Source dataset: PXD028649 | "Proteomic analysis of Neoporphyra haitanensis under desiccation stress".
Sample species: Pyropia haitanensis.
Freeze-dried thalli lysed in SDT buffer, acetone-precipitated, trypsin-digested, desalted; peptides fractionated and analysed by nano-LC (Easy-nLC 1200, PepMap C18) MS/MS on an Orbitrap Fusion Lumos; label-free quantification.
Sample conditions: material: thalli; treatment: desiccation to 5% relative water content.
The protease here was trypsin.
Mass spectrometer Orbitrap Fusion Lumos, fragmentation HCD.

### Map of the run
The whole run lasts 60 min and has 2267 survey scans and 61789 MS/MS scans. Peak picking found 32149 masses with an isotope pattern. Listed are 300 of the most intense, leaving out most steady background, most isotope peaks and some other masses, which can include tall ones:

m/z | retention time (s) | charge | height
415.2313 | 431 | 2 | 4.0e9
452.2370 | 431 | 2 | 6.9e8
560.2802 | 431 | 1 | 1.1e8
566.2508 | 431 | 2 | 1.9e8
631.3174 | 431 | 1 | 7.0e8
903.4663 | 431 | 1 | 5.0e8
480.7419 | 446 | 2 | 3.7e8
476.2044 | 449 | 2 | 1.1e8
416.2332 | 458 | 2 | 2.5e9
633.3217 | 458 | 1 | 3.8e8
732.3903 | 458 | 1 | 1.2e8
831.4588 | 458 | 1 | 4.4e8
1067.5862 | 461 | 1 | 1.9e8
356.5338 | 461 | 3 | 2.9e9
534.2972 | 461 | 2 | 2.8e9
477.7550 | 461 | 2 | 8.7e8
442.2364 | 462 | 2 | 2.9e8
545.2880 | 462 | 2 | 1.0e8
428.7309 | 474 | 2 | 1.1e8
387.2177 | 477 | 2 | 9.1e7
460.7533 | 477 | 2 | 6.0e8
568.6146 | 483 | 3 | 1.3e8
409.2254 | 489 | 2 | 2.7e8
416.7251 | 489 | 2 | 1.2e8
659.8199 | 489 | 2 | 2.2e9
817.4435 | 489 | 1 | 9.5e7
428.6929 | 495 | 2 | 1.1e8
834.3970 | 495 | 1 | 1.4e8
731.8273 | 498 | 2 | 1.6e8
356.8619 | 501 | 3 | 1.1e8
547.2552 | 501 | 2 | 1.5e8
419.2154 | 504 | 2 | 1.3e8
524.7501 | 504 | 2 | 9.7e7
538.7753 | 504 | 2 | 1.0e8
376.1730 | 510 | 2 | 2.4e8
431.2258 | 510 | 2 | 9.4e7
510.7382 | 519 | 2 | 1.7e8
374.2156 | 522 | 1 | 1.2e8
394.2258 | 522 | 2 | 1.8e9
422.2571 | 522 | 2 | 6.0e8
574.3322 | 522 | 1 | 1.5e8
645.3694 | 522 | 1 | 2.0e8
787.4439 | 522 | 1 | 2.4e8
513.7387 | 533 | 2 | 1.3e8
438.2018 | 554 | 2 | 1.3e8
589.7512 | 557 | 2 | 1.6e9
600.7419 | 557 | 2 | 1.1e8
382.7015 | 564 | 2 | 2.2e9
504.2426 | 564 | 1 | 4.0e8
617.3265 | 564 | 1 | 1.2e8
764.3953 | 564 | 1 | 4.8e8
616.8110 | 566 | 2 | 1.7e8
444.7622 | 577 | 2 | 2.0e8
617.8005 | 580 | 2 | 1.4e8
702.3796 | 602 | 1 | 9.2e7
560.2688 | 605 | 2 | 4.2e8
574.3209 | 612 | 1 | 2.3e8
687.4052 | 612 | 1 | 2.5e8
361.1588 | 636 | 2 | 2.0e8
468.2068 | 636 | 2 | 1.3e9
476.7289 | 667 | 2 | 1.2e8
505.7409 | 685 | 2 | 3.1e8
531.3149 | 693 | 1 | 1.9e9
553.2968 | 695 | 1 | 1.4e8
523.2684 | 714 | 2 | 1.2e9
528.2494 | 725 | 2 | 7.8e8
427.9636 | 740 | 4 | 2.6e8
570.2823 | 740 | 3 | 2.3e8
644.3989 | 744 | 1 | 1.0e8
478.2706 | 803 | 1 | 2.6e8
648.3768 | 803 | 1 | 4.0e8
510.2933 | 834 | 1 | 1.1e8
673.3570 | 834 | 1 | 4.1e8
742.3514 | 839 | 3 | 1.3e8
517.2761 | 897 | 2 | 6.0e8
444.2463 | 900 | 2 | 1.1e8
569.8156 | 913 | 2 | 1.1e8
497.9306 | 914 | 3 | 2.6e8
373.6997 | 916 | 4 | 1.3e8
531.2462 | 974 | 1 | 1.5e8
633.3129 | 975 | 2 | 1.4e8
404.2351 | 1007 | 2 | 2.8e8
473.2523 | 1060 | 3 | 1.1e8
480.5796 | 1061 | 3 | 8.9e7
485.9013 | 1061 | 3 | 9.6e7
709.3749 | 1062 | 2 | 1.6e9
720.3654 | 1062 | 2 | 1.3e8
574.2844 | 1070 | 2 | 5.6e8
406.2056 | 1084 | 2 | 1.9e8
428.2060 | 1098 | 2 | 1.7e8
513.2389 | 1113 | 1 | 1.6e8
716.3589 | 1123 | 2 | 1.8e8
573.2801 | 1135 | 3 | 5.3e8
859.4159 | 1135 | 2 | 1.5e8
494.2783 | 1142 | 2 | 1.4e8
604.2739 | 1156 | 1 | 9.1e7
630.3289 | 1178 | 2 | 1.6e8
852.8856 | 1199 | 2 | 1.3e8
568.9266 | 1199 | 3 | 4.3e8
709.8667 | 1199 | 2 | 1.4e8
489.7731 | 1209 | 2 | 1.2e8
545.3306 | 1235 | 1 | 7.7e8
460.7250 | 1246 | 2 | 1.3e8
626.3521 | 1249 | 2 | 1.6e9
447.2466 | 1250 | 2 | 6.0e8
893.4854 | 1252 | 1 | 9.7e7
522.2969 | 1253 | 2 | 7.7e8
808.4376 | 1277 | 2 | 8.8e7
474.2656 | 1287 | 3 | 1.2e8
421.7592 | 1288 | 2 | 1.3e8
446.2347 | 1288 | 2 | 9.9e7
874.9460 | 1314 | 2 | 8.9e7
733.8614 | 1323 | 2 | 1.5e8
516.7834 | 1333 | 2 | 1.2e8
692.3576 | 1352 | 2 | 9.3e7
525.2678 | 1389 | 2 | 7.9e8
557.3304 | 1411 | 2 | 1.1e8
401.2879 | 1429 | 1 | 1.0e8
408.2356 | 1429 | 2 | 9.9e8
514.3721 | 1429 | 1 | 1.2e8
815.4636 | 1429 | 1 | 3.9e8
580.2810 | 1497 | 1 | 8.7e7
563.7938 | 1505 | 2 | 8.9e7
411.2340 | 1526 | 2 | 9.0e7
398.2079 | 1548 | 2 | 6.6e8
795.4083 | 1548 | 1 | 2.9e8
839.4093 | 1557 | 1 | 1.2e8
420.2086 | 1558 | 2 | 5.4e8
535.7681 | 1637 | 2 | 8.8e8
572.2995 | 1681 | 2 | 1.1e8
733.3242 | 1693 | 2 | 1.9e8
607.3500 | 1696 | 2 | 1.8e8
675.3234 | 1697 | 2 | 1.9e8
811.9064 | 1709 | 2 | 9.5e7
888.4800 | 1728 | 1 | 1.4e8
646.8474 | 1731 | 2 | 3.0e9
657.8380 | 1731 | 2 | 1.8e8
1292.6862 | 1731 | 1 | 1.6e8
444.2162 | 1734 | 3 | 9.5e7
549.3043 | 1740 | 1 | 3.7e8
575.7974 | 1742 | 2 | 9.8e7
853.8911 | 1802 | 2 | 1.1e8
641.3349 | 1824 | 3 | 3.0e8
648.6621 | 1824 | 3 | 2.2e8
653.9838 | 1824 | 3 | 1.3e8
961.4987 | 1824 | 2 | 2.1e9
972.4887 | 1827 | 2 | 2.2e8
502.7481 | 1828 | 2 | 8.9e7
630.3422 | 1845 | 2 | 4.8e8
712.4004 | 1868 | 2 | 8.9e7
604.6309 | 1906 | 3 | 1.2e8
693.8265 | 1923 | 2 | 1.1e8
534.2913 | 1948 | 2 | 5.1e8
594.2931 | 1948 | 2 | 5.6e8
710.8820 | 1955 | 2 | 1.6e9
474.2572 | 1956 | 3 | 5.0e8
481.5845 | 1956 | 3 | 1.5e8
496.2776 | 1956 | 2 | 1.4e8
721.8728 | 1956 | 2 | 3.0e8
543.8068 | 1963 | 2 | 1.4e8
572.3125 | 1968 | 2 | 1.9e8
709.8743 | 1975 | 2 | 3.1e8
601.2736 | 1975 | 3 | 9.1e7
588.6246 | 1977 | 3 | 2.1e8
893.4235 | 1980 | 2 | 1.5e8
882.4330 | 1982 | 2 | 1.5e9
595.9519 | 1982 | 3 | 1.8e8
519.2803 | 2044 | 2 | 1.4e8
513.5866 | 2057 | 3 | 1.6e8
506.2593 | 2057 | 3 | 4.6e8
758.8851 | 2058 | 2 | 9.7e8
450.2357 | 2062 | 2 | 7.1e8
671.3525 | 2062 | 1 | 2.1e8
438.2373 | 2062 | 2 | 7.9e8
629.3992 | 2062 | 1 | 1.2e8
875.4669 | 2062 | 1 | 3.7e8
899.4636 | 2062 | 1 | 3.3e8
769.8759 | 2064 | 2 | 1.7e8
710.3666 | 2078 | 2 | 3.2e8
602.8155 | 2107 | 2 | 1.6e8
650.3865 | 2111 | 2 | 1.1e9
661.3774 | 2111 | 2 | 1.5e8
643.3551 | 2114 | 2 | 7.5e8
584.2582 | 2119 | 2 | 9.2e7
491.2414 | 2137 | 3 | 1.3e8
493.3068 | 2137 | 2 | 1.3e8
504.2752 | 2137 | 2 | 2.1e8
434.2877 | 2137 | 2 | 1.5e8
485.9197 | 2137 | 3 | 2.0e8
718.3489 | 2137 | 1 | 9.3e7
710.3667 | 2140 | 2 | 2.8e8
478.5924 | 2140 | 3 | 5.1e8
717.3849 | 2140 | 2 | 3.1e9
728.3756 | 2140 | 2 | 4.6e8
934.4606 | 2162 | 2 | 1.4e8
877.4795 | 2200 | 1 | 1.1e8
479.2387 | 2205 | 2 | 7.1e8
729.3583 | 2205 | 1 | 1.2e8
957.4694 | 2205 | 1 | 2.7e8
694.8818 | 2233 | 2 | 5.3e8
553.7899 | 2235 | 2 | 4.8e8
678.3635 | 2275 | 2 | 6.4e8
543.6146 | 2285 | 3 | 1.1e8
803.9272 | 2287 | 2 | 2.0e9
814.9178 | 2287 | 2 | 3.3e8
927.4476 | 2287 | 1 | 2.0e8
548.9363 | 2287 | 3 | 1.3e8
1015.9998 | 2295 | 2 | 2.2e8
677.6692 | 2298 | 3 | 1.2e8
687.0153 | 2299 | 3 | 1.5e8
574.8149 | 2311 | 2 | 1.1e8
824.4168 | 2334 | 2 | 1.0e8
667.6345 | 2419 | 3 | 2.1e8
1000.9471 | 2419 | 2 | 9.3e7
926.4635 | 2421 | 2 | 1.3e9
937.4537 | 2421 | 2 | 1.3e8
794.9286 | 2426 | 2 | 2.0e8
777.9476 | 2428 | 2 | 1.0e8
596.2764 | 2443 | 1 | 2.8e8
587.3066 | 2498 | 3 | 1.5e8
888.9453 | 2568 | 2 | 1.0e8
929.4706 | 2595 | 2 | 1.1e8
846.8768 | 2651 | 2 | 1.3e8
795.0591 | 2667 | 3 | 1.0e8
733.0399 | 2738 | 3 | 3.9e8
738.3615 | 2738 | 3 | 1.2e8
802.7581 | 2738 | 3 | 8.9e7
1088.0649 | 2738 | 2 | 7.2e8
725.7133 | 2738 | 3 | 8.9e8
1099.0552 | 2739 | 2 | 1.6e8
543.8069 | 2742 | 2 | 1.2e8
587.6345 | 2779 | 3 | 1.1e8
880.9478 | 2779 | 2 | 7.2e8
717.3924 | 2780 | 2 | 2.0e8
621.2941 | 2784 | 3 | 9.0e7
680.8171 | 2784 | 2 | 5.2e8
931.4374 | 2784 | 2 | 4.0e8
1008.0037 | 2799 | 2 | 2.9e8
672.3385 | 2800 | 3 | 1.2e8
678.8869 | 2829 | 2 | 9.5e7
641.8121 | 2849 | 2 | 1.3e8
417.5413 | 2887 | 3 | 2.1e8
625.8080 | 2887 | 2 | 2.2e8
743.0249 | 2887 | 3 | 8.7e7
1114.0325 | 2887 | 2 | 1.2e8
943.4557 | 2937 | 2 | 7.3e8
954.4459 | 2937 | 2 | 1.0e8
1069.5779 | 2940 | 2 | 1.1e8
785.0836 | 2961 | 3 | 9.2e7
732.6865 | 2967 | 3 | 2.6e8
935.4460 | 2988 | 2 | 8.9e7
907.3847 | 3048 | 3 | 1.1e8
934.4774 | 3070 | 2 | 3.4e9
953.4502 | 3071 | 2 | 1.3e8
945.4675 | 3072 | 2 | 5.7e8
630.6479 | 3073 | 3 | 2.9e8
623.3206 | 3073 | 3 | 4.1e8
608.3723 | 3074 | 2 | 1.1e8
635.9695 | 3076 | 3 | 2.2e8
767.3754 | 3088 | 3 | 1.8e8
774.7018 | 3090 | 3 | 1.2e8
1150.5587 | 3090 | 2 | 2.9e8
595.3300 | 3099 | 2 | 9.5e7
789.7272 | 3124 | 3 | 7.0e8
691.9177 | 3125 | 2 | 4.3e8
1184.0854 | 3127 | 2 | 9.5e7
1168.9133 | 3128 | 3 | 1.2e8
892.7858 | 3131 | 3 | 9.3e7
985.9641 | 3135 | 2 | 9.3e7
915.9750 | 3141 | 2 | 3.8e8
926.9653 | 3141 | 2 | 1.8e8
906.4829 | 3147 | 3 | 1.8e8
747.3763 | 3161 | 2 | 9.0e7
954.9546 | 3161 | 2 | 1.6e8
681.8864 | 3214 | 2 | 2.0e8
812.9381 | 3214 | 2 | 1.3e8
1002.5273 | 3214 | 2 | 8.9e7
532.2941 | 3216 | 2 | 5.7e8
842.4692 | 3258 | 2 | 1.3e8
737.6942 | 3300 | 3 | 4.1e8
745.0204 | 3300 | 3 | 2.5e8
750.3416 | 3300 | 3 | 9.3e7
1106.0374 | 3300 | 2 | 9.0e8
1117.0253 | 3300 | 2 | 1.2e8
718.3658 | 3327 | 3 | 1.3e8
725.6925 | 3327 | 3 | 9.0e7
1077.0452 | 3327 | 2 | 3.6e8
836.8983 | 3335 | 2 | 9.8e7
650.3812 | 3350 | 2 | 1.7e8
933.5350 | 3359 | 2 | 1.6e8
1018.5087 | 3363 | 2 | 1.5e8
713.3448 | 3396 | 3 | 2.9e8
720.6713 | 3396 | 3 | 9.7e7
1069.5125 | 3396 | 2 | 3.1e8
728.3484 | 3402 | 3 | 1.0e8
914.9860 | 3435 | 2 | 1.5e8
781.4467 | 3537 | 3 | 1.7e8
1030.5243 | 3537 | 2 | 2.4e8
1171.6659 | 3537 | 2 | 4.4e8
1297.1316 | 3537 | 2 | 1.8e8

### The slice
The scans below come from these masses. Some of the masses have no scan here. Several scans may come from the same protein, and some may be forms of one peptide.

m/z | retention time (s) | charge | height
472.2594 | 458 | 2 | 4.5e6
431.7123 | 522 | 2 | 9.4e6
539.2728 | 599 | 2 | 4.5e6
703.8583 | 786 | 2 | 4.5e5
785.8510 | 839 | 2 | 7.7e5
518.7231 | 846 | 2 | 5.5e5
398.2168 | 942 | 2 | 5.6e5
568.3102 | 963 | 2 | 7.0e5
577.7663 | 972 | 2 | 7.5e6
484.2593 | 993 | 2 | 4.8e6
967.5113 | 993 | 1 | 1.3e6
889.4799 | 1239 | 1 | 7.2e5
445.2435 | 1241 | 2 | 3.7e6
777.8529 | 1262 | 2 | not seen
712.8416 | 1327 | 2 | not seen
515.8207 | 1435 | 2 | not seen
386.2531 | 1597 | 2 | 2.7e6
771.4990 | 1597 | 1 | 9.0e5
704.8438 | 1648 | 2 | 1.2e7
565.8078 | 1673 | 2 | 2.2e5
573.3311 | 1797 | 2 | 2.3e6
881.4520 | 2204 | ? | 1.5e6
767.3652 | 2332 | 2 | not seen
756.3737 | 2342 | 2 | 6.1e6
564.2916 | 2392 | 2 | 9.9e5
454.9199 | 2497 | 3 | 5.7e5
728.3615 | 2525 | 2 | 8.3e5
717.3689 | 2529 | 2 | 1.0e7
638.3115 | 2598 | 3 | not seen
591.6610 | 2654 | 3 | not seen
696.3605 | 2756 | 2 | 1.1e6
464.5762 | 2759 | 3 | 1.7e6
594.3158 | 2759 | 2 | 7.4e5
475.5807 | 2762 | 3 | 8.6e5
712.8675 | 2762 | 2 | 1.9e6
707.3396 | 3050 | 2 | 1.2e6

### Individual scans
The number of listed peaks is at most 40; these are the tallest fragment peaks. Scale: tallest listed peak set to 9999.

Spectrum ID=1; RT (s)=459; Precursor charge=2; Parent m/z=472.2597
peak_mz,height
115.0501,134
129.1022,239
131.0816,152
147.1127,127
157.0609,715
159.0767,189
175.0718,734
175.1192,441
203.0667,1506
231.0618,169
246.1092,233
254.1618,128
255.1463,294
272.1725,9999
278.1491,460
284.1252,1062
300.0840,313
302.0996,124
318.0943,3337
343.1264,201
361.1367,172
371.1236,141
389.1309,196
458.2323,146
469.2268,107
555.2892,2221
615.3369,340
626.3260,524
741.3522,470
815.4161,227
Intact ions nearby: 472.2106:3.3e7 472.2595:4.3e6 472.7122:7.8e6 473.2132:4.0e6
Matched peaks: 147.1127 [y1], 615.3369 [y5], 815.4161 [y7], 129.1022 [y1-H2O]
Hits:
1. KAEPELEK [0.90]
Protein: Uncharacterized protein (I4F81_004157, A0ACC3BU52, Pyropia yezoensis)

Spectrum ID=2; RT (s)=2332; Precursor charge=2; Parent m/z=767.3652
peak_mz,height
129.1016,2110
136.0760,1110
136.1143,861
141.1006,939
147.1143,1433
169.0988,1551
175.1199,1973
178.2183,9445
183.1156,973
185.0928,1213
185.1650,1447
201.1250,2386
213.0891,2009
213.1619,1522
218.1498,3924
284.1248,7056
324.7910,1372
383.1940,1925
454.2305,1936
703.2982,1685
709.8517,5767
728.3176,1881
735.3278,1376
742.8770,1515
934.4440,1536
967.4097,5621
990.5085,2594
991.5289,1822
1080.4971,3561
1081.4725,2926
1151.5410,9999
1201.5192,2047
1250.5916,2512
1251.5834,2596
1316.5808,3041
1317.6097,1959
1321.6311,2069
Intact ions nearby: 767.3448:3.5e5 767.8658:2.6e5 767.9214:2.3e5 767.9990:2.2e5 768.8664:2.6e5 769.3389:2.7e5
Matched peaks: 147.1143 [y1], 218.1498 [y2], 967.4097 [y8], 1080.4971 [y9], 1151.5410 [y10], 1250.5916 [y11], 1321.6311 [y12], 709.8517 [y13^2], 213.0891 [b2], 284.1248 [b3], 383.1940 [b4], 454.2305 [b5], 1316.5808 [b12], 129.1016 [y1-H2O], 201.1250 [y2-NH3], 185.0928 [a2], 169.0988 [int PA], 136.0760 [Y immonium]
Hits:
1. DPAVAIYSFQSDAK with a sodium ion in place of a proton (+21.982 Da) (unlocalised) [0.90]
Protein: Uncharacterized protein (I4F81_004157, A0ACC3BU52, Pyropia yezoensis)

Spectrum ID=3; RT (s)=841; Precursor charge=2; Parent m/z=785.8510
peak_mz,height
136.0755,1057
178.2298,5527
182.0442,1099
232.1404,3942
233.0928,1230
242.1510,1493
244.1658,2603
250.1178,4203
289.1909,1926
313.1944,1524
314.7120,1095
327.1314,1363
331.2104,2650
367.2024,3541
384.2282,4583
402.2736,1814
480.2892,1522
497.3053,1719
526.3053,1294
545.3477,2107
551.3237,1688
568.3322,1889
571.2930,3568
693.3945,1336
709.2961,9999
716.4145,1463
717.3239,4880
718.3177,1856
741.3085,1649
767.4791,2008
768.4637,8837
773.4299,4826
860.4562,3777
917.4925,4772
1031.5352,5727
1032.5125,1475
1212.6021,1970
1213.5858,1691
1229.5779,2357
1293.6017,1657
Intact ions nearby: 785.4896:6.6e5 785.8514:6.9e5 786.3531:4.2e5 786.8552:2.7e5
Matched peaks: 232.1404 [y2], 331.2104 [y3], 545.3477 [y5], 716.4145 [y7], 773.4299 [y8], 917.4925 [y10], 1031.5352 [y11], 1293.6017 [y13], 250.1178 [a3], 136.0755 [Y immonium]
Hits:
1. GGYDM[+15.9949]NGSGGNTLVGR [0.99]
Protein: Uncharacterized protein (I4F81_005570, A0ACC3BYQ3, Pyropia yezoensis)

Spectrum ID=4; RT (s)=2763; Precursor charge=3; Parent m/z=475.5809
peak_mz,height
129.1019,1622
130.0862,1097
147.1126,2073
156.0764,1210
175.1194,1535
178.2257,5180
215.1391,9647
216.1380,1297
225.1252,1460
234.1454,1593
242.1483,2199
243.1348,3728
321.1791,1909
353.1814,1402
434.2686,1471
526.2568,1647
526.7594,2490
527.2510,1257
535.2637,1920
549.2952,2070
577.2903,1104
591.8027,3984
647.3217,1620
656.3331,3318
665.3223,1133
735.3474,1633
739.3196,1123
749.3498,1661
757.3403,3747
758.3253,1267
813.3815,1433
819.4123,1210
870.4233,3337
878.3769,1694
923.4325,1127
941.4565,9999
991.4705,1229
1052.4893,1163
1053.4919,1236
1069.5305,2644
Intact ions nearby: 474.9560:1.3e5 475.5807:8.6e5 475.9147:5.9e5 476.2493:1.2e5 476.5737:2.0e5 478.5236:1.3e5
Matched peaks: 147.1126 [y1], 234.1454 [y2], 321.1791 [y3], 434.2686 [y4], 549.2952 [y5], 757.3403 [y7], 870.4233 [y8], 941.4565 [y9], 1069.5305 [y10], 535.2637 [y10^2], 591.8027 [y11^2], 656.3331 [y12^2], 243.1348 [b2], 991.4705 [b9], 129.1019 [y1-H2O], 130.0862 [y1-NH3], 216.1380 [y2-H2O], 739.3196 [y7-H2O], 923.4325 [y9-H2O], 1052.4893 [y10-NH3], 526.2568 [y10-H2O^2], 526.7594 [y10-NH3^2], 647.3217 [y12-H2O^2], 225.1252 [b2-H2O], 215.1391 [a2], 1053.4919 [y10-NH3 iso1]
Hits:
1. LEIQAIADDISSK and a sodium ion in place of a proton (+21.982 Da), position not fixed by the fragments [0.90]
Protein: Cytochrome b6 (petB, Q1XDE6, Pyropia yezoensis)

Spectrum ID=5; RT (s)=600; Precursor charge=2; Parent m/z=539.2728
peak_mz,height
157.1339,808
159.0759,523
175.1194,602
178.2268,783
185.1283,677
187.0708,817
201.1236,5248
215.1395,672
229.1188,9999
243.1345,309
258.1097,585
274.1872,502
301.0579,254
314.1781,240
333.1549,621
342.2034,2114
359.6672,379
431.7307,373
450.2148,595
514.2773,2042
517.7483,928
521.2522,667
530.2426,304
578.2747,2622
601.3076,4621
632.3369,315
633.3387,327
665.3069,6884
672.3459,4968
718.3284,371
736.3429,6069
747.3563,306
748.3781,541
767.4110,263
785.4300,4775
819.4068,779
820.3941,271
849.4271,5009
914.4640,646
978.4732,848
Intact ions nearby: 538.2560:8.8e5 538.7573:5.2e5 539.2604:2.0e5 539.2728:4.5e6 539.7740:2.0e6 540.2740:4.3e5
Matched peaks: 175.1194 [y1], 450.2148 [y3], 521.2522 [y4], 578.2747 [y5], 665.3069 [y6], 333.1549 [y6^2], 736.3429 [y7], 849.4271 [y8], 978.4732 [y9], 229.1188 [b2], 342.2034 [b3], 514.2773 [y5-CH4SO], 601.3076 [y6-CH4SO], 672.3459 [y7-CH4SO], 718.3284 [y7-H2O], 359.6672 [y7-H2O^2], 785.4300 [y8-CH4SO], 201.1236 [a2], 157.1339 [int LA-CO], 159.0759 [int AS], 185.1283 [int LA], 215.1395 [int EL-CO], 243.1345 [int EL]
Hits:
1. VELASGAQM[+15.9949]R [0.99]
Protein: Uncharacterized protein (I4F81_005570, A0ACC3BYQ3, Pyropia yezoensis)

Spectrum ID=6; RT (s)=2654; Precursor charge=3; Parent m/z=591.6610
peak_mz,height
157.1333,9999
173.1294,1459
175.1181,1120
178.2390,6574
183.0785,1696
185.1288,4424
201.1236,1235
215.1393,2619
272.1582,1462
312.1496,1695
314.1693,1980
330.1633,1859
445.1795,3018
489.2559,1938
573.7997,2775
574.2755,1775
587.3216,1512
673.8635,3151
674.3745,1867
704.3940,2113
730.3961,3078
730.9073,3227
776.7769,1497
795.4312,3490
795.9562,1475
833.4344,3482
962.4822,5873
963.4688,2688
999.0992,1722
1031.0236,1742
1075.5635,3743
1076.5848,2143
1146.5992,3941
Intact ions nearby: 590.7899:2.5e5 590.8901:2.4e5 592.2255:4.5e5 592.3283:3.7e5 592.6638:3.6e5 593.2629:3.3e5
Matched peaks: no ion series assigned
Hits: no confident match

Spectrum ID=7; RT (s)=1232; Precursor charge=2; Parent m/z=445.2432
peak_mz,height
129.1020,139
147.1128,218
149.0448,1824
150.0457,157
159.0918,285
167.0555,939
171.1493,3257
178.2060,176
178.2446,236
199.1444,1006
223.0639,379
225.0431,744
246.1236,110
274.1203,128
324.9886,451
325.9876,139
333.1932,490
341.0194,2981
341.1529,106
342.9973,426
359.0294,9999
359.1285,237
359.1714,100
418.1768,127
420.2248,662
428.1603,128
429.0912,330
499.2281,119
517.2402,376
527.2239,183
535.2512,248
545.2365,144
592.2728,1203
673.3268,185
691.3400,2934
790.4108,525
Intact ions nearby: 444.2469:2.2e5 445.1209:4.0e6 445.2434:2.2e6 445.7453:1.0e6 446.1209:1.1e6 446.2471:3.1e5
Matched peaks: 147.1128 [y1], 333.1932 [y2], 420.2248 [y3], 535.2512 [y4], 592.2728 [y5], 691.3400 [y6], 790.4108 [y7], 199.1444 [b2], 129.1020 [y1-H2O], 517.2402 [y4-H2O], 673.3268 [y6-H2O], 171.1493 [a2], 159.0918 [W immonium]
Hits:
1. VVVGDSWK [0.99]
Protein: Uncharacterized protein (I4F81_004157, A0ACC3BU52, Pyropia yezoensis)

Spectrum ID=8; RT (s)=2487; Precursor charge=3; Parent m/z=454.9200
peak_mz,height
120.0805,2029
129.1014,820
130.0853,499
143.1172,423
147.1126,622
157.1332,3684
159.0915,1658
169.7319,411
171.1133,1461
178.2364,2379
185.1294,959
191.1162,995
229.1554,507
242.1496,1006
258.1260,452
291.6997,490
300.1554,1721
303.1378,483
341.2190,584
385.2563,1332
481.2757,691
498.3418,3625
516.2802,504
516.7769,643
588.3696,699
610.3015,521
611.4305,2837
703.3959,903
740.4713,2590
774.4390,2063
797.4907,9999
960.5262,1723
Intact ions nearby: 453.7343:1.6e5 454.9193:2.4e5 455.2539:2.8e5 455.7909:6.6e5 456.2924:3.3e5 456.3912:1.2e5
Matched peaks: 147.1126 [y1], 588.3696 [y5], 703.3959 [y6], 774.4390 [y7], 960.5262 [y8], 516.2802 [y9^2], 185.1294 [b2], 129.1014 [y1-H2O], 130.0853 [y1-NH3], 157.1332 [a2], 120.0805 [F immonium], 159.0915 [W immonium], 516.7769 [y9^2 iso1]
Hits:
1. ALFAWADKEALK [0.99]
Protein: Uncharacterized protein (I4F81_004157, A0ACC3BU52, Pyropia yezoensis)

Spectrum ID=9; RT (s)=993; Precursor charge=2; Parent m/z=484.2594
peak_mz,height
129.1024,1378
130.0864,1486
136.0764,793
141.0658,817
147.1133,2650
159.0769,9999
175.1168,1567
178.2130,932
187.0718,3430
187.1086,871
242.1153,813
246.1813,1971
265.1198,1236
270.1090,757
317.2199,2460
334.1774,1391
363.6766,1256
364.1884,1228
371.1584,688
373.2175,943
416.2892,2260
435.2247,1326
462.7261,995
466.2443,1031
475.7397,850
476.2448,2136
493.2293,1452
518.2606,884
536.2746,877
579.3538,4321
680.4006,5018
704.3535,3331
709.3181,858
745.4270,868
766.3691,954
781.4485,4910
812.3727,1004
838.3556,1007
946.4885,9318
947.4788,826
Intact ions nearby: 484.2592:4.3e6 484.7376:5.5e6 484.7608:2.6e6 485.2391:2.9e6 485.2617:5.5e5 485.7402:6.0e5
Matched peaks: 147.1133 [y1], 246.1813 [y2], 317.2199 [y3], 416.2892 [y4], 579.3538 [y5], 680.4006 [y6], 781.4485 [y7], 187.0718 [b2], 129.1024 [y1-H2O], 130.0864 [y1-NH3], 270.1090 [b3-H2O], 371.1584 [b4-H2O], 159.0769 [a2], 265.1198 [int TY], 334.1774 [int YVA], 364.1884 [int TYV], 435.2247 [int TYVA], 136.0764 [Y immonium]
Hits:
1. DATTYVAVK [0.99]
Protein: Uncharacterized protein (I4F81_004157, A0ACC3BU52, Pyropia yezoensis)

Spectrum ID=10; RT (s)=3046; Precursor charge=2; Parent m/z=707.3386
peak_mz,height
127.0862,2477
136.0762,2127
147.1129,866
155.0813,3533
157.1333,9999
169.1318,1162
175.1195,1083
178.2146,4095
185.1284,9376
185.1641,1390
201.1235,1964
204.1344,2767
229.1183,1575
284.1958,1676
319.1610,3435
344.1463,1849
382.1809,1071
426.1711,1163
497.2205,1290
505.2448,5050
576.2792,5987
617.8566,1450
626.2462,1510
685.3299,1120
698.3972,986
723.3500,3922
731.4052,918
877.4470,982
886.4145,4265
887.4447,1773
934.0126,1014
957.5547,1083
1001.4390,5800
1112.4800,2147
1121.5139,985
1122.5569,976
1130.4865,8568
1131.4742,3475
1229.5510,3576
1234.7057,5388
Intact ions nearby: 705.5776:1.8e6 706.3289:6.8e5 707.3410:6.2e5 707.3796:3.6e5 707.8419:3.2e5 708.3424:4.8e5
Matched peaks: 147.1129 [y1], 204.1344 [y2], 319.1610 [y3], 505.2448 [y4], 576.2792 [y5], 723.3500 [y6], 886.4145 [y7], 1001.4390 [y8], 1130.4865 [y9], 1229.5510 [y10], 185.1284 [b2], 284.1958 [b3], 1112.4800 [y9-H2O], 157.1333 [a2], 201.1235 [int VE-CO], 229.1183 [int VE], 344.1463 [int VED], 136.0762 [Y immonium]
Hits:
1. ALVEDYFAWDGK [0.99]
Protein: Uncharacterized protein (I4F81_001533, A0ACC3BLS6, Pyropia yezoensis)

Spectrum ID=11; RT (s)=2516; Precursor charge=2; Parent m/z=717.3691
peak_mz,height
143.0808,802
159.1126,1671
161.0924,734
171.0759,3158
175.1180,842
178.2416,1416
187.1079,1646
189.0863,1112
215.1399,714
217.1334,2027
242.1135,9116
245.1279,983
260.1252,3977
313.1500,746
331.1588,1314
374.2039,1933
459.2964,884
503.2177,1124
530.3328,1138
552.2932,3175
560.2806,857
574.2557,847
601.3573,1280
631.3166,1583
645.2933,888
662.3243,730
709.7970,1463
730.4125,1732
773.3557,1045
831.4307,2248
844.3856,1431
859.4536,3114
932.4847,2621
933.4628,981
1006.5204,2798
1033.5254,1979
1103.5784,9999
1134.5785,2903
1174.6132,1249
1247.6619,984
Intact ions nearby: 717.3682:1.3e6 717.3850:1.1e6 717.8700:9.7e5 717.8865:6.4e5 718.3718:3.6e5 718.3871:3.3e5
Matched peaks: 459.2964 [y4], 530.3328 [y5], 730.4125 [y7], 859.4536 [y8], 1006.5204 [y9], 1103.5784 [y10], 552.2932 [y10^2], 1174.6132 [y11], 189.0863 [b2], 260.1252 [b3], 331.1588 [b4], 171.0759 [b2-H2O], 242.1135 [b3-H2O], 313.1500 [b4-H2O], 161.0924 [a2], 143.0808 [int AA], 217.1334 [int PF-CO], 245.1279 [int PF], 503.2177 [int PFEE], 574.2557 [int PFEEA], 645.2933 [int PFEEAA]
Hits:
1. STAAPFEEAAQALK [0.99]
Protein: Uncharacterized protein (I4F81_004157, A0ACC3BU52, Pyropia yezoensis)
Probable second peptide in the scan: SVITTTISAADAAGR (2+), giving 175.1180 [y1], 187.1079 [b2], 560.2806 [y6], 631.3166 [y7], 831.4307 [y9], 932.4847 [y10], 1033.5254 [y11], 1134.5785 [y12], 1247.6619 [y13]

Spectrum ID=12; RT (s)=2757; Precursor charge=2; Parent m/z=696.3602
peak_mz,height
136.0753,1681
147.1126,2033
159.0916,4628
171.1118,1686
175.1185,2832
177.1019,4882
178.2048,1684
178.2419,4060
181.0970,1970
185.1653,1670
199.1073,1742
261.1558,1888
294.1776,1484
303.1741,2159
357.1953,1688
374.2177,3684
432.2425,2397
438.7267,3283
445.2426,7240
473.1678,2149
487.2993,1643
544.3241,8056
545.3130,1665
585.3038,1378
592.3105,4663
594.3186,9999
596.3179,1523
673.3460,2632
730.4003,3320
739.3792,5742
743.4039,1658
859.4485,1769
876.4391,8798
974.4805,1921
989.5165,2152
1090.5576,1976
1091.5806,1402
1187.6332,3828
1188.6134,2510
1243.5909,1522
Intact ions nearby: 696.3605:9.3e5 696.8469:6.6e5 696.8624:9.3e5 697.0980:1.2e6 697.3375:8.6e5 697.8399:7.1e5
Matched peaks: 147.1126 [y1], 261.1558 [y3], 445.2426 [y5], 592.3105 [y6], 739.3792 [y7], 876.4391 [y8], 438.7267 [y8^2], 989.5165 [y9], 1090.5576 [y10], 1187.6332 [y11], 594.3186 [y11^2], 585.3038 [y11-H2O^2], 177.1019 [a2], 171.1118 [int PT-CO], 181.0970 [int PT-H2O], 199.1073 [int PT], 596.3179 [int PTIHF]
Hits:
1. GFPTIHFFPSGGK [0.99]
Protein: Uncharacterized protein (I4F81_004157, A0ACC3BU52, Pyropia yezoensis)

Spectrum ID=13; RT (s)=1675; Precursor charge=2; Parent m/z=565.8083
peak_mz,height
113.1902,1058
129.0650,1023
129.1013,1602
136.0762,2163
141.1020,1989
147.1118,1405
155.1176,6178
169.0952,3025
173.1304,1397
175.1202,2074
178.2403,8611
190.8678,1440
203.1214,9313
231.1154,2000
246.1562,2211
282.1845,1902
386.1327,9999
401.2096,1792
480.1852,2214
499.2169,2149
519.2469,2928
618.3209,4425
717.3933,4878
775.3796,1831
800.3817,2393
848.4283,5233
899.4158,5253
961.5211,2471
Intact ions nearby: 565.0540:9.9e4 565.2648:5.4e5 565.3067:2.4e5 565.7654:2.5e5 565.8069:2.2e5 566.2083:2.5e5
Matched peaks: 175.1202 [y1], 519.2469 [y5], 618.3209 [y6], 717.3933 [y7], 848.4283 [y8], 961.5211 [y9], 169.0952 [b2], 282.1845 [b3], 141.1020 [a2]
Hits:
1. APLMVVGTADR picked at isotope +1 [0.99]
Protein: Uncharacterized protein (I4F81_007330, A0ACC3C3W4, Pyropia yezoensis)

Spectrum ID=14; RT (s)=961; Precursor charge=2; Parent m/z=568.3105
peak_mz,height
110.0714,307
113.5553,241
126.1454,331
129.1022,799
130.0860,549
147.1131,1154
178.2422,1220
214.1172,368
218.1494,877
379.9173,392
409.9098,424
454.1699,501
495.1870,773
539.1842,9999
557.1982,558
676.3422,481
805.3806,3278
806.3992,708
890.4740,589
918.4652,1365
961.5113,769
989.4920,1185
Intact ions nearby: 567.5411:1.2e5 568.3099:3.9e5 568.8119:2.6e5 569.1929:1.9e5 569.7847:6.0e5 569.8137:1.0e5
Matched peaks: 147.1131 [y1], 218.1494 [y2], 676.3422 [b5], 805.3806 [b6], 918.4652 [b7], 989.4920 [b8], 129.1022 [y1-H2O], 130.0860 [y1-NH3], 890.4740 [a7], 961.5113 [a8]
Hits:
1. YRNELELAK [0.85]
Protein: Uncharacterized protein (I4F81_004652, A0ACC3BWK5, Pyropia yezoensis)

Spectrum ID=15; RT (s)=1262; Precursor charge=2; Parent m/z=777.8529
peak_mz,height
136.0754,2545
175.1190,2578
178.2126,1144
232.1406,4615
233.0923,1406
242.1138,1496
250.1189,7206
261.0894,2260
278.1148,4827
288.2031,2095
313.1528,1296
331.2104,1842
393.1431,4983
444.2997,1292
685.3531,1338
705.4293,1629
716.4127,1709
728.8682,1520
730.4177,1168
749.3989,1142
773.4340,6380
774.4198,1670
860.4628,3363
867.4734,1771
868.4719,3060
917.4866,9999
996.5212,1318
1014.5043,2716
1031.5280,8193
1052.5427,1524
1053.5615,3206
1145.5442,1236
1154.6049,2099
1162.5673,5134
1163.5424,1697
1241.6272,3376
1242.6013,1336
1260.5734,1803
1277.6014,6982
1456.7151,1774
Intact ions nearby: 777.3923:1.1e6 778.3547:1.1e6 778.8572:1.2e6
Relative to scan 3, this peptide measures about 16.00 Da lighter. The peaks in common include scan 3's y2, y3, y7, y8, y10 and y11. Shifted by that mass: that scan's y13 to 1277.6014.
Matched peaks: 175.1190 [y1], 232.1406 [y2], 331.2104 [y3], 444.2997 [y4], 716.4127 [y7], 773.4340 [y8], 860.4628 [y9], 917.4866 [y10], 1031.5280 [y11], 1162.5673 [y12], 1277.6014 [y13], 278.1148 [b3], 393.1431 [b4], 1014.5043 [y11-NH3], 1145.5442 [y12-NH3], 1260.5734 [y13-NH3], 250.1189 [a3], 136.0754 [Y immonium]
Hits:
1. GGYDMNGSGGNTLVGR [0.99]
Protein: Uncharacterized protein (I4F81_005570, A0ACC3BYQ3, Pyropia yezoensis)

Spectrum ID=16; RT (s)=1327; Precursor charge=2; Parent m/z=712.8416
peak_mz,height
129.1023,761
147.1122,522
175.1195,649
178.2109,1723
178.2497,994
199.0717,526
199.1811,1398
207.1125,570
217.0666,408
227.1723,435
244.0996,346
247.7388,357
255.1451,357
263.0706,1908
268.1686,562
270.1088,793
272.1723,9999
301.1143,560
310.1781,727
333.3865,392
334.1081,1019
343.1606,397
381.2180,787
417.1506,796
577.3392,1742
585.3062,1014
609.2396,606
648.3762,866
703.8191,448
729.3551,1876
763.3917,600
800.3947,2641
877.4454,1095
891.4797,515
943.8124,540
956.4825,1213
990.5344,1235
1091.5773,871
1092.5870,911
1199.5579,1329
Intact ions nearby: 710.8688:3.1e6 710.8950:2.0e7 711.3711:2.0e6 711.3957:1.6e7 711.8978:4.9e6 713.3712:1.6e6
Matched peaks: 147.1122 [y1], 310.1781 [y2], 381.2180 [y3], 577.3392 [y5], 648.3762 [y6], 763.3917 [y7], 877.4454 [y8], 990.5344 [y9], 1091.5773 [y10], 263.0706 [b2], 334.1081 [b3], 129.1023 [y1-H2O], 199.0717 [b2-CH4SO], 270.1088 [b3-CH4SO], 417.1506 [b4-H2O], 268.1686 [int APV], 301.1143 [int NDA], 343.1606 [int LND], 1092.5870 [y10 iso1]
Hits:
1. M[+15.9949]DATLNDAPVAYK [0.99]
Protein: Uncharacterized protein (I4F81_004157, A0ACC3BU52, Pyropia yezoensis)

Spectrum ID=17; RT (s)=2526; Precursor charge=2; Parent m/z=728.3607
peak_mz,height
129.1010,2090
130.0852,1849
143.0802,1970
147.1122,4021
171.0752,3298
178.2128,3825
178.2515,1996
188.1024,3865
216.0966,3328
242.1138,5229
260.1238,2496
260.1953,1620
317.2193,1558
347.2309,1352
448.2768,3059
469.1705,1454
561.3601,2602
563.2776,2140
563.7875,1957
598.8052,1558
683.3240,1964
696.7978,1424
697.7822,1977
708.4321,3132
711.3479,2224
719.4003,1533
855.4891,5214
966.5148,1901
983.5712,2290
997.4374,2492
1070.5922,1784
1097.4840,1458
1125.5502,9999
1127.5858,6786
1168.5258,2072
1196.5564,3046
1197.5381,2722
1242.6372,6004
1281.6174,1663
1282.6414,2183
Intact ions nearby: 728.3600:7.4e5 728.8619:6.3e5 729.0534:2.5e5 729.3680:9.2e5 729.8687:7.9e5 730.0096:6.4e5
Matched peaks: 147.1122 [y1], 260.1953 [y2], 1125.5502 [y10], 563.2776 [y10^2], 598.8052 [y11^2], 260.1238 [b3], 129.1010 [y1-H2O], 130.0852 [y1-NH3], 171.0752 [b2-H2O], 242.1138 [b3-H2O]
Hits:
1. STAAPFEEAAQALK with a sodium ion in place of a proton (+21.982 Da) (unlocalised) [0.40]
Protein: Uncharacterized protein (I4F81_004157, A0ACC3BU52, Pyropia yezoensis), if the peptide is right

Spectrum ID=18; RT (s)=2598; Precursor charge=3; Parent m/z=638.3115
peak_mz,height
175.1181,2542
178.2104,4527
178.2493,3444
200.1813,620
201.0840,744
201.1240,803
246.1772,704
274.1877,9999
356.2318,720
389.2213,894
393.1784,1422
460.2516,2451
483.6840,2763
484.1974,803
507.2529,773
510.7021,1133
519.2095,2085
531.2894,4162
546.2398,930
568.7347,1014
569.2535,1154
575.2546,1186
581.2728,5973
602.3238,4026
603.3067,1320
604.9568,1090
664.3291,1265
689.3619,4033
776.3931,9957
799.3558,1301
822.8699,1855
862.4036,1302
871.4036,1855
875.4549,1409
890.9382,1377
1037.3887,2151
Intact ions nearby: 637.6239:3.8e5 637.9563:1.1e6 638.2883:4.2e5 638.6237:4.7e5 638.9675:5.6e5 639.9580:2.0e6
Matched peaks: no ion series assigned
Hits: not identified

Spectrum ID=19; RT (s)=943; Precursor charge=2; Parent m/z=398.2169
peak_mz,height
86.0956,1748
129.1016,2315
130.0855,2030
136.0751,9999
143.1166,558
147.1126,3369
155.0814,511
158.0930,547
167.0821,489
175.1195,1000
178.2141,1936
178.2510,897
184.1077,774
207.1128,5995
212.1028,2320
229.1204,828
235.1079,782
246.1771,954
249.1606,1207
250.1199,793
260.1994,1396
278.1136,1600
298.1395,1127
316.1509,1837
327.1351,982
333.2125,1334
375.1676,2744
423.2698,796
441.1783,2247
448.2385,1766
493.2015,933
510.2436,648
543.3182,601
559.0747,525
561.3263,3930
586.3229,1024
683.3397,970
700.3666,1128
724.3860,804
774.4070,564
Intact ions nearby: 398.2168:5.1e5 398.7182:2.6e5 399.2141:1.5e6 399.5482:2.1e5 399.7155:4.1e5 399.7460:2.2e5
Matched peaks: 147.1126 [y1], 246.1771 [y2], 333.2125 [y3], 448.2385 [y4], 561.3263 [y5], 724.3860 [y6], 235.1079 [b2], 129.1016 [y1-H2O], 130.0855 [y1-NH3], 543.3182 [y5-H2O], 207.1128 [a2], 298.1395 [int LDS-H2O], 316.1509 [int LDS], 86.0956 [L/I immonium], 136.0751 [Y immonium]
Hits:
1. AYLDSVK [0.95]
Protein: Uncharacterized protein (I4F81_002395, A0ACC3BPB0, Pyropia yezoensis)

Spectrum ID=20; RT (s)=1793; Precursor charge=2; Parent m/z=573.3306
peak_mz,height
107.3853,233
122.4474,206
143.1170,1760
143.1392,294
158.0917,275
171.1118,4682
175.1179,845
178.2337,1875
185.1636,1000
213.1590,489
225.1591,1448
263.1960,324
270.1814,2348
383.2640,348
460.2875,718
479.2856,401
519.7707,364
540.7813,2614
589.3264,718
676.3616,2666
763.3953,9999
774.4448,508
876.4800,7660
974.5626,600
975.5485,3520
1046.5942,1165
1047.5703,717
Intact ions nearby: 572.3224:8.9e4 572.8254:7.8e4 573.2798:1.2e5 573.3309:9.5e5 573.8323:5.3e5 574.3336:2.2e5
Matched peaks: 175.1179 [y1], 460.2875 [y4], 589.3264 [y5], 676.3616 [y6], 763.3953 [y7], 876.4800 [y8], 975.5485 [y9], 1046.5942 [y10], 171.1118 [b2], 270.1814 [b3], 383.2640 [b4], 158.0917 [y1-NH3], 143.1170 [a2], 185.1636 [int VL-CO], 213.1590 [int VL]
Hits:
1. VAVLSSEITAR [0.99]
Protein: Uncharacterized protein (I4F81_004652, A0ACC3BWK5, Pyropia yezoensis)

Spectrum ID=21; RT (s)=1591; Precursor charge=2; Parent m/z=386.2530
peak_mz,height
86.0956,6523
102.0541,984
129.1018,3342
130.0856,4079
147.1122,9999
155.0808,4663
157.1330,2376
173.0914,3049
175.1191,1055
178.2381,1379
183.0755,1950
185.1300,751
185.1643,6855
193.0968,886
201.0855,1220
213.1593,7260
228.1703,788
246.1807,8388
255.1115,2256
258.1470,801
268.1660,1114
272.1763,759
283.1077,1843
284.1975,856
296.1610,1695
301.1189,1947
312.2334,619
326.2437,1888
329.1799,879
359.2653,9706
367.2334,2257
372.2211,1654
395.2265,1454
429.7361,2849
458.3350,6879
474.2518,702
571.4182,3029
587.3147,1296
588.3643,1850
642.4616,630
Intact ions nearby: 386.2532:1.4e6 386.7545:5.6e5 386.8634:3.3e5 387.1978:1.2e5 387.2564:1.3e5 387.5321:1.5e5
Matched peaks: 147.1122 [y1], 246.1807 [y2], 359.2653 [y3], 458.3350 [y4], 571.4182 [y5], 642.4616 [y6], 201.0855 [b2], 129.1018 [y1-H2O], 130.0856 [y1-NH3], 228.1703 [y2-H2O], 183.0755 [b2-H2O], 296.1610 [b3-H2O], 395.2265 [b4-H2O], 102.0541 [a1], 173.0914 [a2], 157.1330 [int AL-CO], 185.1300 [int AL], 185.1643 [int LV-CO], 213.1593 [int LV], 284.1975 [int ALV], 326.2437 [int LVL], 86.0956 [L/I immonium]
Hits:
1. EALVLVK [0.99]
Protein: Uncharacterized protein (I4F81_004157, A0ACC3BU52, Pyropia yezoensis)

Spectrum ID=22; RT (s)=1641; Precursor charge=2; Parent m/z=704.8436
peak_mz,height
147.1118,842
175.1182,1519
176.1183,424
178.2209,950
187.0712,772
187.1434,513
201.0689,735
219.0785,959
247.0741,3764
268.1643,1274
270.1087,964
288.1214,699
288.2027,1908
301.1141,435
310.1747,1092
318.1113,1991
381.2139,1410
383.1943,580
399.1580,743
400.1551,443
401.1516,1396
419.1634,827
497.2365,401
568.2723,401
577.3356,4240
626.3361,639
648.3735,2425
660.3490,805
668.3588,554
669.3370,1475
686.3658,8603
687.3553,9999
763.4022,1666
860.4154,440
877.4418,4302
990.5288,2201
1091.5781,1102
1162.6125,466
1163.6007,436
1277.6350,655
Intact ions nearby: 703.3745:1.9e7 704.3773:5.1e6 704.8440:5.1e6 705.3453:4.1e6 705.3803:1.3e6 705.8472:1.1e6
Relative to scan 16, the neutral mass is about 16.00 Da lighter. Shared peaks include that scan's y2, y3, y5, y6, y7, y8, y9 and y10. Shifted by that mass: scan 16's b2 to 247.0741, b3 to 318.1113.
Matched peaks: 147.1118 [y1], 310.1747 [y2], 381.2139 [y3], 577.3356 [y5], 648.3735 [y6], 763.4022 [y7], 877.4418 [y8], 990.5288 [y9], 1091.5781 [y10], 1162.6125 [y11], 1277.6350 [y12], 247.0741 [b2], 318.1113 [b3], 419.1634 [b4], 860.4154 [y8-NH3], 401.1516 [b4-H2O], 219.0785 [a2], 187.0712 [int DA], 268.1643 [int APV], 270.1087 [int DAT-H2O], 288.1214 [int DAT], 301.1141 [int NDA], 383.1943 [int DAPV]
Hits:
1. MDATLNDAPVAYK [0.99]
Protein: Uncharacterized protein (I4F81_004157, A0ACC3BU52, Pyropia yezoensis)

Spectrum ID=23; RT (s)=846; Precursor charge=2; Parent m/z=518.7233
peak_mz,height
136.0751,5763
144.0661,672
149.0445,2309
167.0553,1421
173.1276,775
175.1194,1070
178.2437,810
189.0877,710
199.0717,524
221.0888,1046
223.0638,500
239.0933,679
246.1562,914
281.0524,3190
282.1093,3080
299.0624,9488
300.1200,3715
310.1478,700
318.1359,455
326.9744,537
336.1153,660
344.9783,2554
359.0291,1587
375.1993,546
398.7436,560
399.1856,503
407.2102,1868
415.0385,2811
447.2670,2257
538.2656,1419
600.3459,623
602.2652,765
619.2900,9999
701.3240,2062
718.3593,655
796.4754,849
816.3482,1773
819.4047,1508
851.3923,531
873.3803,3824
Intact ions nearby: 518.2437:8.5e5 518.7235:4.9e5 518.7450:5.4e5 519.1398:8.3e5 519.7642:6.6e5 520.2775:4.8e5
Matched peaks: 175.1194 [y1], 246.1562 [y2], 375.1993 [y3], 538.2656 [y4], 701.3240 [y5], 816.3482 [y6], 873.3803 [y7], 221.0888 [b2], 336.1153 [b3], 136.0751 [Y immonium]
Hits:
1. YGDYYEAR [0.99]
Protein: Uncharacterized protein (I4F81_002395, A0ACC3BPB0, Pyropia yezoensis)

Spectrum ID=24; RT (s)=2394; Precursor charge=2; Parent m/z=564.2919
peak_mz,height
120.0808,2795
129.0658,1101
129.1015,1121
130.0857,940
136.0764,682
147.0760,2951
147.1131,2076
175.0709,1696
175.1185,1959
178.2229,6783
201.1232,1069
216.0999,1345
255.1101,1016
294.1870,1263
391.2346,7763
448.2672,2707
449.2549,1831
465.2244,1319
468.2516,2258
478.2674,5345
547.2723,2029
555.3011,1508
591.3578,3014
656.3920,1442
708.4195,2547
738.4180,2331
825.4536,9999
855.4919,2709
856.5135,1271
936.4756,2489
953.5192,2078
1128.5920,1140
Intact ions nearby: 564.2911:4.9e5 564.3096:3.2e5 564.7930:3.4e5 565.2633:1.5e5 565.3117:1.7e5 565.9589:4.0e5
Matched peaks: 147.1131 [y1], 294.1870 [y2], 391.2346 [y3], 478.2674 [y4], 591.3578 [y5], 738.4180 [y6], 825.4536 [y7], 953.5192 [y8], 175.0709 [b2], 129.1015 [y1-H2O], 130.0857 [y1-NH3], 936.4756 [y8-NH3], 468.2516 [y8-H2O^2], 147.0760 [a2], 201.1232 [int LS], 216.0999 [int SQ], 120.0808 [F immonium]
Hits:
1. SSQSFLSPFK [0.99]
Protein: Uncharacterized protein (I4F81_004652, A0ACC3BWK5, Pyropia yezoensis)

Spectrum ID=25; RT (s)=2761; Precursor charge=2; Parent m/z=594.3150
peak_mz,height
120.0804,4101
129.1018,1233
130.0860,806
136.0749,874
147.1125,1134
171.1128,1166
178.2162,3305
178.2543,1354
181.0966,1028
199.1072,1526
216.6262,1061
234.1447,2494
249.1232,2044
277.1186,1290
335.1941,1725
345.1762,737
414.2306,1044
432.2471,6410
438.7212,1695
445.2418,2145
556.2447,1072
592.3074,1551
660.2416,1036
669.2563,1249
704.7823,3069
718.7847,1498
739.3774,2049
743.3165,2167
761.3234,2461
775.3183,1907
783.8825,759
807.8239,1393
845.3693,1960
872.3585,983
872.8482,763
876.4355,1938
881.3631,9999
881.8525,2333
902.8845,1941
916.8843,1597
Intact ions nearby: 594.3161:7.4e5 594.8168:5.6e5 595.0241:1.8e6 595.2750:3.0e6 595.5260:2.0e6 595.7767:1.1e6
Relative to scan 12, the neutral mass is about 204.09 Da lighter. The peaks in common include scan 12's y1, y5, y6, y7, y8 and y8^2.
Matched peaks: 147.1125 [y1], 445.2418 [y5], 592.3074 [y6], 739.3774 [y7], 876.4355 [y8], 438.7212 [y8^2], 199.1072 [b2], 129.1018 [y1-H2O], 130.0860 [y1-NH3], 181.0966 [b2-H2O], 171.1128 [a2], 120.0804 [F immonium]
Hits:
1. PTIHFFPSGGK [0.99]
Protein: Uncharacterized protein (I4F81_004157, A0ACC3BU52, Pyropia yezoensis)

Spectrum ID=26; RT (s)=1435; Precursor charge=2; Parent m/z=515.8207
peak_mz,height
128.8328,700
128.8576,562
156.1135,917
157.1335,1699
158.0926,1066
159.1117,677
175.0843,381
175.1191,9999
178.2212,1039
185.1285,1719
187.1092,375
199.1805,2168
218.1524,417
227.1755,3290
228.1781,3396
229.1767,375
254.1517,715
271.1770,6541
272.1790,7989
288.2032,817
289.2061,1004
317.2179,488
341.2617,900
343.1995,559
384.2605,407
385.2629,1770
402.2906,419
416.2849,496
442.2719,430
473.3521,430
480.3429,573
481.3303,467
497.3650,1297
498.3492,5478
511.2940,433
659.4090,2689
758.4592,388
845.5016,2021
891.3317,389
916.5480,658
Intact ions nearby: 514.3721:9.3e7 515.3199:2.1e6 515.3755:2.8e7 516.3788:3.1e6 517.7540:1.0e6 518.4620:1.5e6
Matched peaks: 218.1524 [y2], 317.2179 [y3], 416.2849 [y4], 659.4090 [y7], 845.5016 [y9], 916.5480 [y10], 185.1285 [b2], 254.1517 [b3-H2O], 157.1335 [a2]
Hits:
1. LASVGSVVVAK picked at isotope +1 [0.99]
Protein: Uncharacterized protein (I4F81_004157, A0ACC3BU52, Pyropia yezoensis)

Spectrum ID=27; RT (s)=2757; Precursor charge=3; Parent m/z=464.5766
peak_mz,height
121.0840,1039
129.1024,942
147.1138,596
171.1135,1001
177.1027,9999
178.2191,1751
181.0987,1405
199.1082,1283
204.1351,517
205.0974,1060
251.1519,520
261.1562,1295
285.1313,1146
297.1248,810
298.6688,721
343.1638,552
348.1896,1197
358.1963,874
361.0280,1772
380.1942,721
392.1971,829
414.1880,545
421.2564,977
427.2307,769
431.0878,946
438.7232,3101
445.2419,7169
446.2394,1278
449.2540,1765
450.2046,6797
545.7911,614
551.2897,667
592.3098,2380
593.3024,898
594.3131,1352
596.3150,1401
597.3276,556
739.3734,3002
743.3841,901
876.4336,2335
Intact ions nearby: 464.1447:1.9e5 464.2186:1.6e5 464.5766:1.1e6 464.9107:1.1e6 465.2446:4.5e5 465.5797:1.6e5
The same neutral mass as scan 12, in a different charge state and at about the same time. Recurring here: scan 12's y1, y3, y5, y6, y7, y8, y8^2 and y11^2.
Matched peaks: 147.1138 [y1], 204.1351 [y2], 261.1562 [y3], 348.1896 [y4], 445.2419 [y5], 592.3098 [y6], 739.3734 [y7], 876.4336 [y8], 438.7232 [y8^2], 545.7911 [y10^2], 594.3131 [y11^2], 205.0974 [b2], 129.1024 [y1-H2O], 427.2307 [y5-H2O], 177.1027 [a2], 171.1135 [int PT-CO], 181.0987 [int PT-H2O], 199.1082 [int PT], 251.1519 [int IH], 392.1971 [int FFP], 449.2540 [int PTIH], 743.3841 [int PTIHFF]
Hits:
1. GFPTIHFFPSGGK [0.99]
Protein: Uncharacterized protein (I4F81_004157, A0ACC3BU52, Pyropia yezoensis)

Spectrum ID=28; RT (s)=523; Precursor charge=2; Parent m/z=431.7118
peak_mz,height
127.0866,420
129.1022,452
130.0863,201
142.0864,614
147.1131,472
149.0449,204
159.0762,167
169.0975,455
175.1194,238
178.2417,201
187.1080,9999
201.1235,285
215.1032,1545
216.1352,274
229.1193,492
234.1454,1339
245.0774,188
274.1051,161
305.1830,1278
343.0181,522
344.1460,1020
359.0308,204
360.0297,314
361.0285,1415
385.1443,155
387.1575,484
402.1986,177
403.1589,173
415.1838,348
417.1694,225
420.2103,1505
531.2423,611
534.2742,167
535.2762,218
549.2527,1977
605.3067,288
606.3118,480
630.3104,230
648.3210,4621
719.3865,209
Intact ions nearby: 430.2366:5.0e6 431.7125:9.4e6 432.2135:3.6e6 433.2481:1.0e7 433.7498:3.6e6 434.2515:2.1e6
Matched peaks: 147.1131 [y1], 234.1454 [y2], 305.1830 [y3], 420.2103 [y4], 549.2527 [y5], 648.3210 [y6], 215.1032 [b2], 129.1022 [y1-H2O], 130.0863 [y1-NH3], 216.1352 [y2-H2O], 402.1986 [y4-H2O], 531.2423 [y5-H2O], 630.3104 [y6-H2O], 187.1080 [a2], 159.0762 [int AS], 201.1235 [int VE-CO], 229.1193 [int VE], 245.0774 [int ED], 274.1051 [int DAS], 344.1460 [int VED], 415.1838 [int VEDA]
Hits:
1. DVVEDASK [0.99]
Protein: Uncharacterized protein (I4F81_004157, A0ACC3BU52, Pyropia yezoensis)

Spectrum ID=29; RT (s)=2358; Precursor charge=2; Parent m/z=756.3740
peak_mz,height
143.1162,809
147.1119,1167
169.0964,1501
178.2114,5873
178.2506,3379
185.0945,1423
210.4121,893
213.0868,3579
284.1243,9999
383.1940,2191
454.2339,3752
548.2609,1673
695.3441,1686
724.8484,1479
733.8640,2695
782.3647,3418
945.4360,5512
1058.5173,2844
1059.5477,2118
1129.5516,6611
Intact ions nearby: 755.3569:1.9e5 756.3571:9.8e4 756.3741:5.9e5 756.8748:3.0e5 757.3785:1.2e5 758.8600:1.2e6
Against scan 2, the neutral mass is about 21.98 Da lighter. Recurring here: scan 2's b2, b3, b4, b5 and y1. Shifted by that mass: that scan's y8 to 945.4360, y9 to 1058.5173, y10 to 1129.5516.
Matched peaks: 147.1119 [y1], 548.2609 [y5], 695.3441 [y6], 782.3647 [y7], 945.4360 [y8], 1058.5173 [y9], 1129.5516 [y10], 213.0868 [b2], 284.1243 [b3], 383.1940 [b4], 454.2339 [b5], 185.0945 [a2], 169.0964 [int PA]
Hits:
1. DPAVAIYSFQSDAK [0.99]
Protein: Uncharacterized protein (I4F81_004157, A0ACC3BU52, Pyropia yezoensis)

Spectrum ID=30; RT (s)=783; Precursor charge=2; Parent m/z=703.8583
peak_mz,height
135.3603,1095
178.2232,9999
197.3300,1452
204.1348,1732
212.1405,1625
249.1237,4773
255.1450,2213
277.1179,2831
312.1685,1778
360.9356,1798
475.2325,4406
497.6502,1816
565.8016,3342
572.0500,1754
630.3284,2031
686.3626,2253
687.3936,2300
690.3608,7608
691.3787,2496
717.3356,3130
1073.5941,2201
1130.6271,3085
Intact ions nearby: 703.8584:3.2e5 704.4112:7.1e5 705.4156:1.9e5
Matched peaks: 204.1348 [y2], 690.3608 [y6], 1073.5941 [y10], 565.8016 [y11^2], 630.3284 [y12^2], 277.1179 [b2], 249.1237 [a2]
Hits:
1. FEGGPTKPFNQGK [0.90]
Protein: Uncharacterized protein (I4F81_001533, A0ACC3BLS6, Pyropia yezoensis)

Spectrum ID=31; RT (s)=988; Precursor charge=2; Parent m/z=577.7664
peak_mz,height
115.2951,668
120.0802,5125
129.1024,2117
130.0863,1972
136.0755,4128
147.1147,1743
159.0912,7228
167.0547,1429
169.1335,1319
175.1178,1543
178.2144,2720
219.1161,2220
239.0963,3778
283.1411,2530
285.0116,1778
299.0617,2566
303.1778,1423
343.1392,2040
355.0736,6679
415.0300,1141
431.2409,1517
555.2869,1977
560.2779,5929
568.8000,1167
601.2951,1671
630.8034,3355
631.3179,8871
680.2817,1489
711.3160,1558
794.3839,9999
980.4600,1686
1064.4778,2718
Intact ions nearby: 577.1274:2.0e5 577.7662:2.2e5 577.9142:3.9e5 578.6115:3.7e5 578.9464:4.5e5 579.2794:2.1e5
Matched peaks: 175.1178 [y1], 303.1778 [y2], 431.2409 [y3], 560.2779 [y4], 631.3179 [y5], 794.3839 [y6], 980.4600 [y7], 343.1392 [b3-H2O], 136.0755 [Y immonium], 159.0912 [W immonium]
Hits:
1. SSWYAEQQR [0.99]
Protein: Uncharacterized protein (I4F81_005570, A0ACC3BYQ3, Pyropia yezoensis)

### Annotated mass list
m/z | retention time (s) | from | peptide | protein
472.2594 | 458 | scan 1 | KAEPELEK | Uncharacterized protein (A0ACC3BU52)
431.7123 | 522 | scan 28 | DVVEDASK | Uncharacterized protein (A0ACC3BU52)
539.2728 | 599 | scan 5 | VELASGAQM[+15.9949]R | Uncharacterized protein (A0ACC3BYQ3)
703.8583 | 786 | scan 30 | FEGGPTKPFNQGK | Uncharacterized protein (A0ACC3BLS6)
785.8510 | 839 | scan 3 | GGYDM[+15.9949]NGSGGNTLVGR | Uncharacterized protein (A0ACC3BYQ3)
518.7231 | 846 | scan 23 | YGDYYEAR | Uncharacterized protein (A0ACC3BPB0)
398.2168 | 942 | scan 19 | AYLDSVK | Uncharacterized protein (A0ACC3BPB0)
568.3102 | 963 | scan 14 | YRNELELAK | Uncharacterized protein (A0ACC3BWK5)
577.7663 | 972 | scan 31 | SSWYAEQQR | Uncharacterized protein (A0ACC3BYQ3)
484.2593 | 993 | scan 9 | DATTYVAVK | Uncharacterized protein (A0ACC3BU52)
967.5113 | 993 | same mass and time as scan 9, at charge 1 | DATTYVAVK | Uncharacterized protein (A0ACC3BU52)
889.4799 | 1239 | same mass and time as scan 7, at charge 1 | VVVGDSWK | Uncharacterized protein (A0ACC3BU52)
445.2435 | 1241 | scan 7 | VVVGDSWK | Uncharacterized protein (A0ACC3BU52)
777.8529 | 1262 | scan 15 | GGYDMNGSGGNTLVGR | Uncharacterized protein (A0ACC3BYQ3)
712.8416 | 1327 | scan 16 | M[+15.9949]DATLNDAPVAYK | Uncharacterized protein (A0ACC3BU52)
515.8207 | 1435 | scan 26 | LASVGSVVVAK picked at isotope +1 | Uncharacterized protein (A0ACC3BU52)
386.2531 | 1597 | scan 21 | EALVLVK | Uncharacterized protein (A0ACC3BU52)
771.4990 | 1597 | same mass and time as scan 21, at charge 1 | EALVLVK | Uncharacterized protein (A0ACC3BU52)
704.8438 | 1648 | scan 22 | MDATLNDAPVAYK | Uncharacterized protein (A0ACC3BU52)
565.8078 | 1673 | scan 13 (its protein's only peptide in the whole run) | APLMVVGTADR picked at isotope +1 | Uncharacterized protein (A0ACC3C3W4) (rests on one peptide)
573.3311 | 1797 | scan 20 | VAVLSSEITAR | Uncharacterized protein (A0ACC3BWK5)
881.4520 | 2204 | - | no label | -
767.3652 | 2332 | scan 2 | DPAVAIYSFQSDAK with a sodium ion in place of a proton (+21.982 Da); the site is not settled | Uncharacterized protein (A0ACC3BU52)
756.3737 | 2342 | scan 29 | DPAVAIYSFQSDAK | Uncharacterized protein (A0ACC3BU52)
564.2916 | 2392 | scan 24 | SSQSFLSPFK | Uncharacterized protein (A0ACC3BWK5)
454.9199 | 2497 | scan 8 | ALFAWADKEALK | Uncharacterized protein (A0ACC3BU52)
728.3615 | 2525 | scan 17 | STAAPFEEAAQALK + a sodium ion in place of a proton (+21.982 Da) (site open) (only a guess) | Uncharacterized protein (A0ACC3BU52), if the peptide is right
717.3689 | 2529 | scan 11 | STAAPFEEAAQALK | Uncharacterized protein (A0ACC3BU52)
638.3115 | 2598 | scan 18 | no label | -
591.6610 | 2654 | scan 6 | no label | -
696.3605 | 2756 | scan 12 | GFPTIHFFPSGGK | Uncharacterized protein (A0ACC3BU52)
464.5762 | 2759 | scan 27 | GFPTIHFFPSGGK | Uncharacterized protein (A0ACC3BU52)
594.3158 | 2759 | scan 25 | PTIHFFPSGGK | Uncharacterized protein (A0ACC3BU52)
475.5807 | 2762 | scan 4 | LEIQAIADDISSK, carrying a sodium ion in place of a proton (+21.982 Da) at an undetermined site | petB
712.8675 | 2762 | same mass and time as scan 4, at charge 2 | LEIQAIADDISSK plus a sodium ion in place of a proton (+21.982 Da), site not determined | petB
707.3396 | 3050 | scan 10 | ALVEDYFAWDGK | Uncharacterized protein (A0ACC3BLS6)

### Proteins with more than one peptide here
- Scans 1, 2, 7, 8, 9, 11, 12, 16, 21, 22, 25, 26, 27, 28 and 29: 12 peptides of Uncharacterized protein (I4F81_004157, A0ACC3BU52, Pyropia yezoensis). These scans cover residues 44-50, 61-74, 153-161, 292-303, 315-328, 371-386, 402-409, 414-437 and 440-452 of its 501 residues. Scan 17 may belong here too.
- Scans 3, 5, 15 and 31: 3 peptides of Uncharacterized protein (I4F81_005570, A0ACC3BYQ3, Pyropia yezoensis). These scans cover residues 42-57, 101-109 and 120-129 of its 159 residues.
- Scans 10 and 30: 2 peptides of Uncharacterized protein (I4F81_001533, A0ACC3BLS6, Pyropia yezoensis). These scans cover residues 848-872 of its 875 residues.
- Scans 14, 20 and 24: 3 peptides of Uncharacterized protein (I4F81_004652, A0ACC3BWK5, Pyropia yezoensis). These scans cover residues 281-289, 308-317 and 395-405 of its 534 residues.
- Scans 19 and 23: 2 peptides of Uncharacterized protein (I4F81_002395, A0ACC3BPB0, Pyropia yezoensis). These scans cover residues 189-195 and 319-326 of its 474 residues.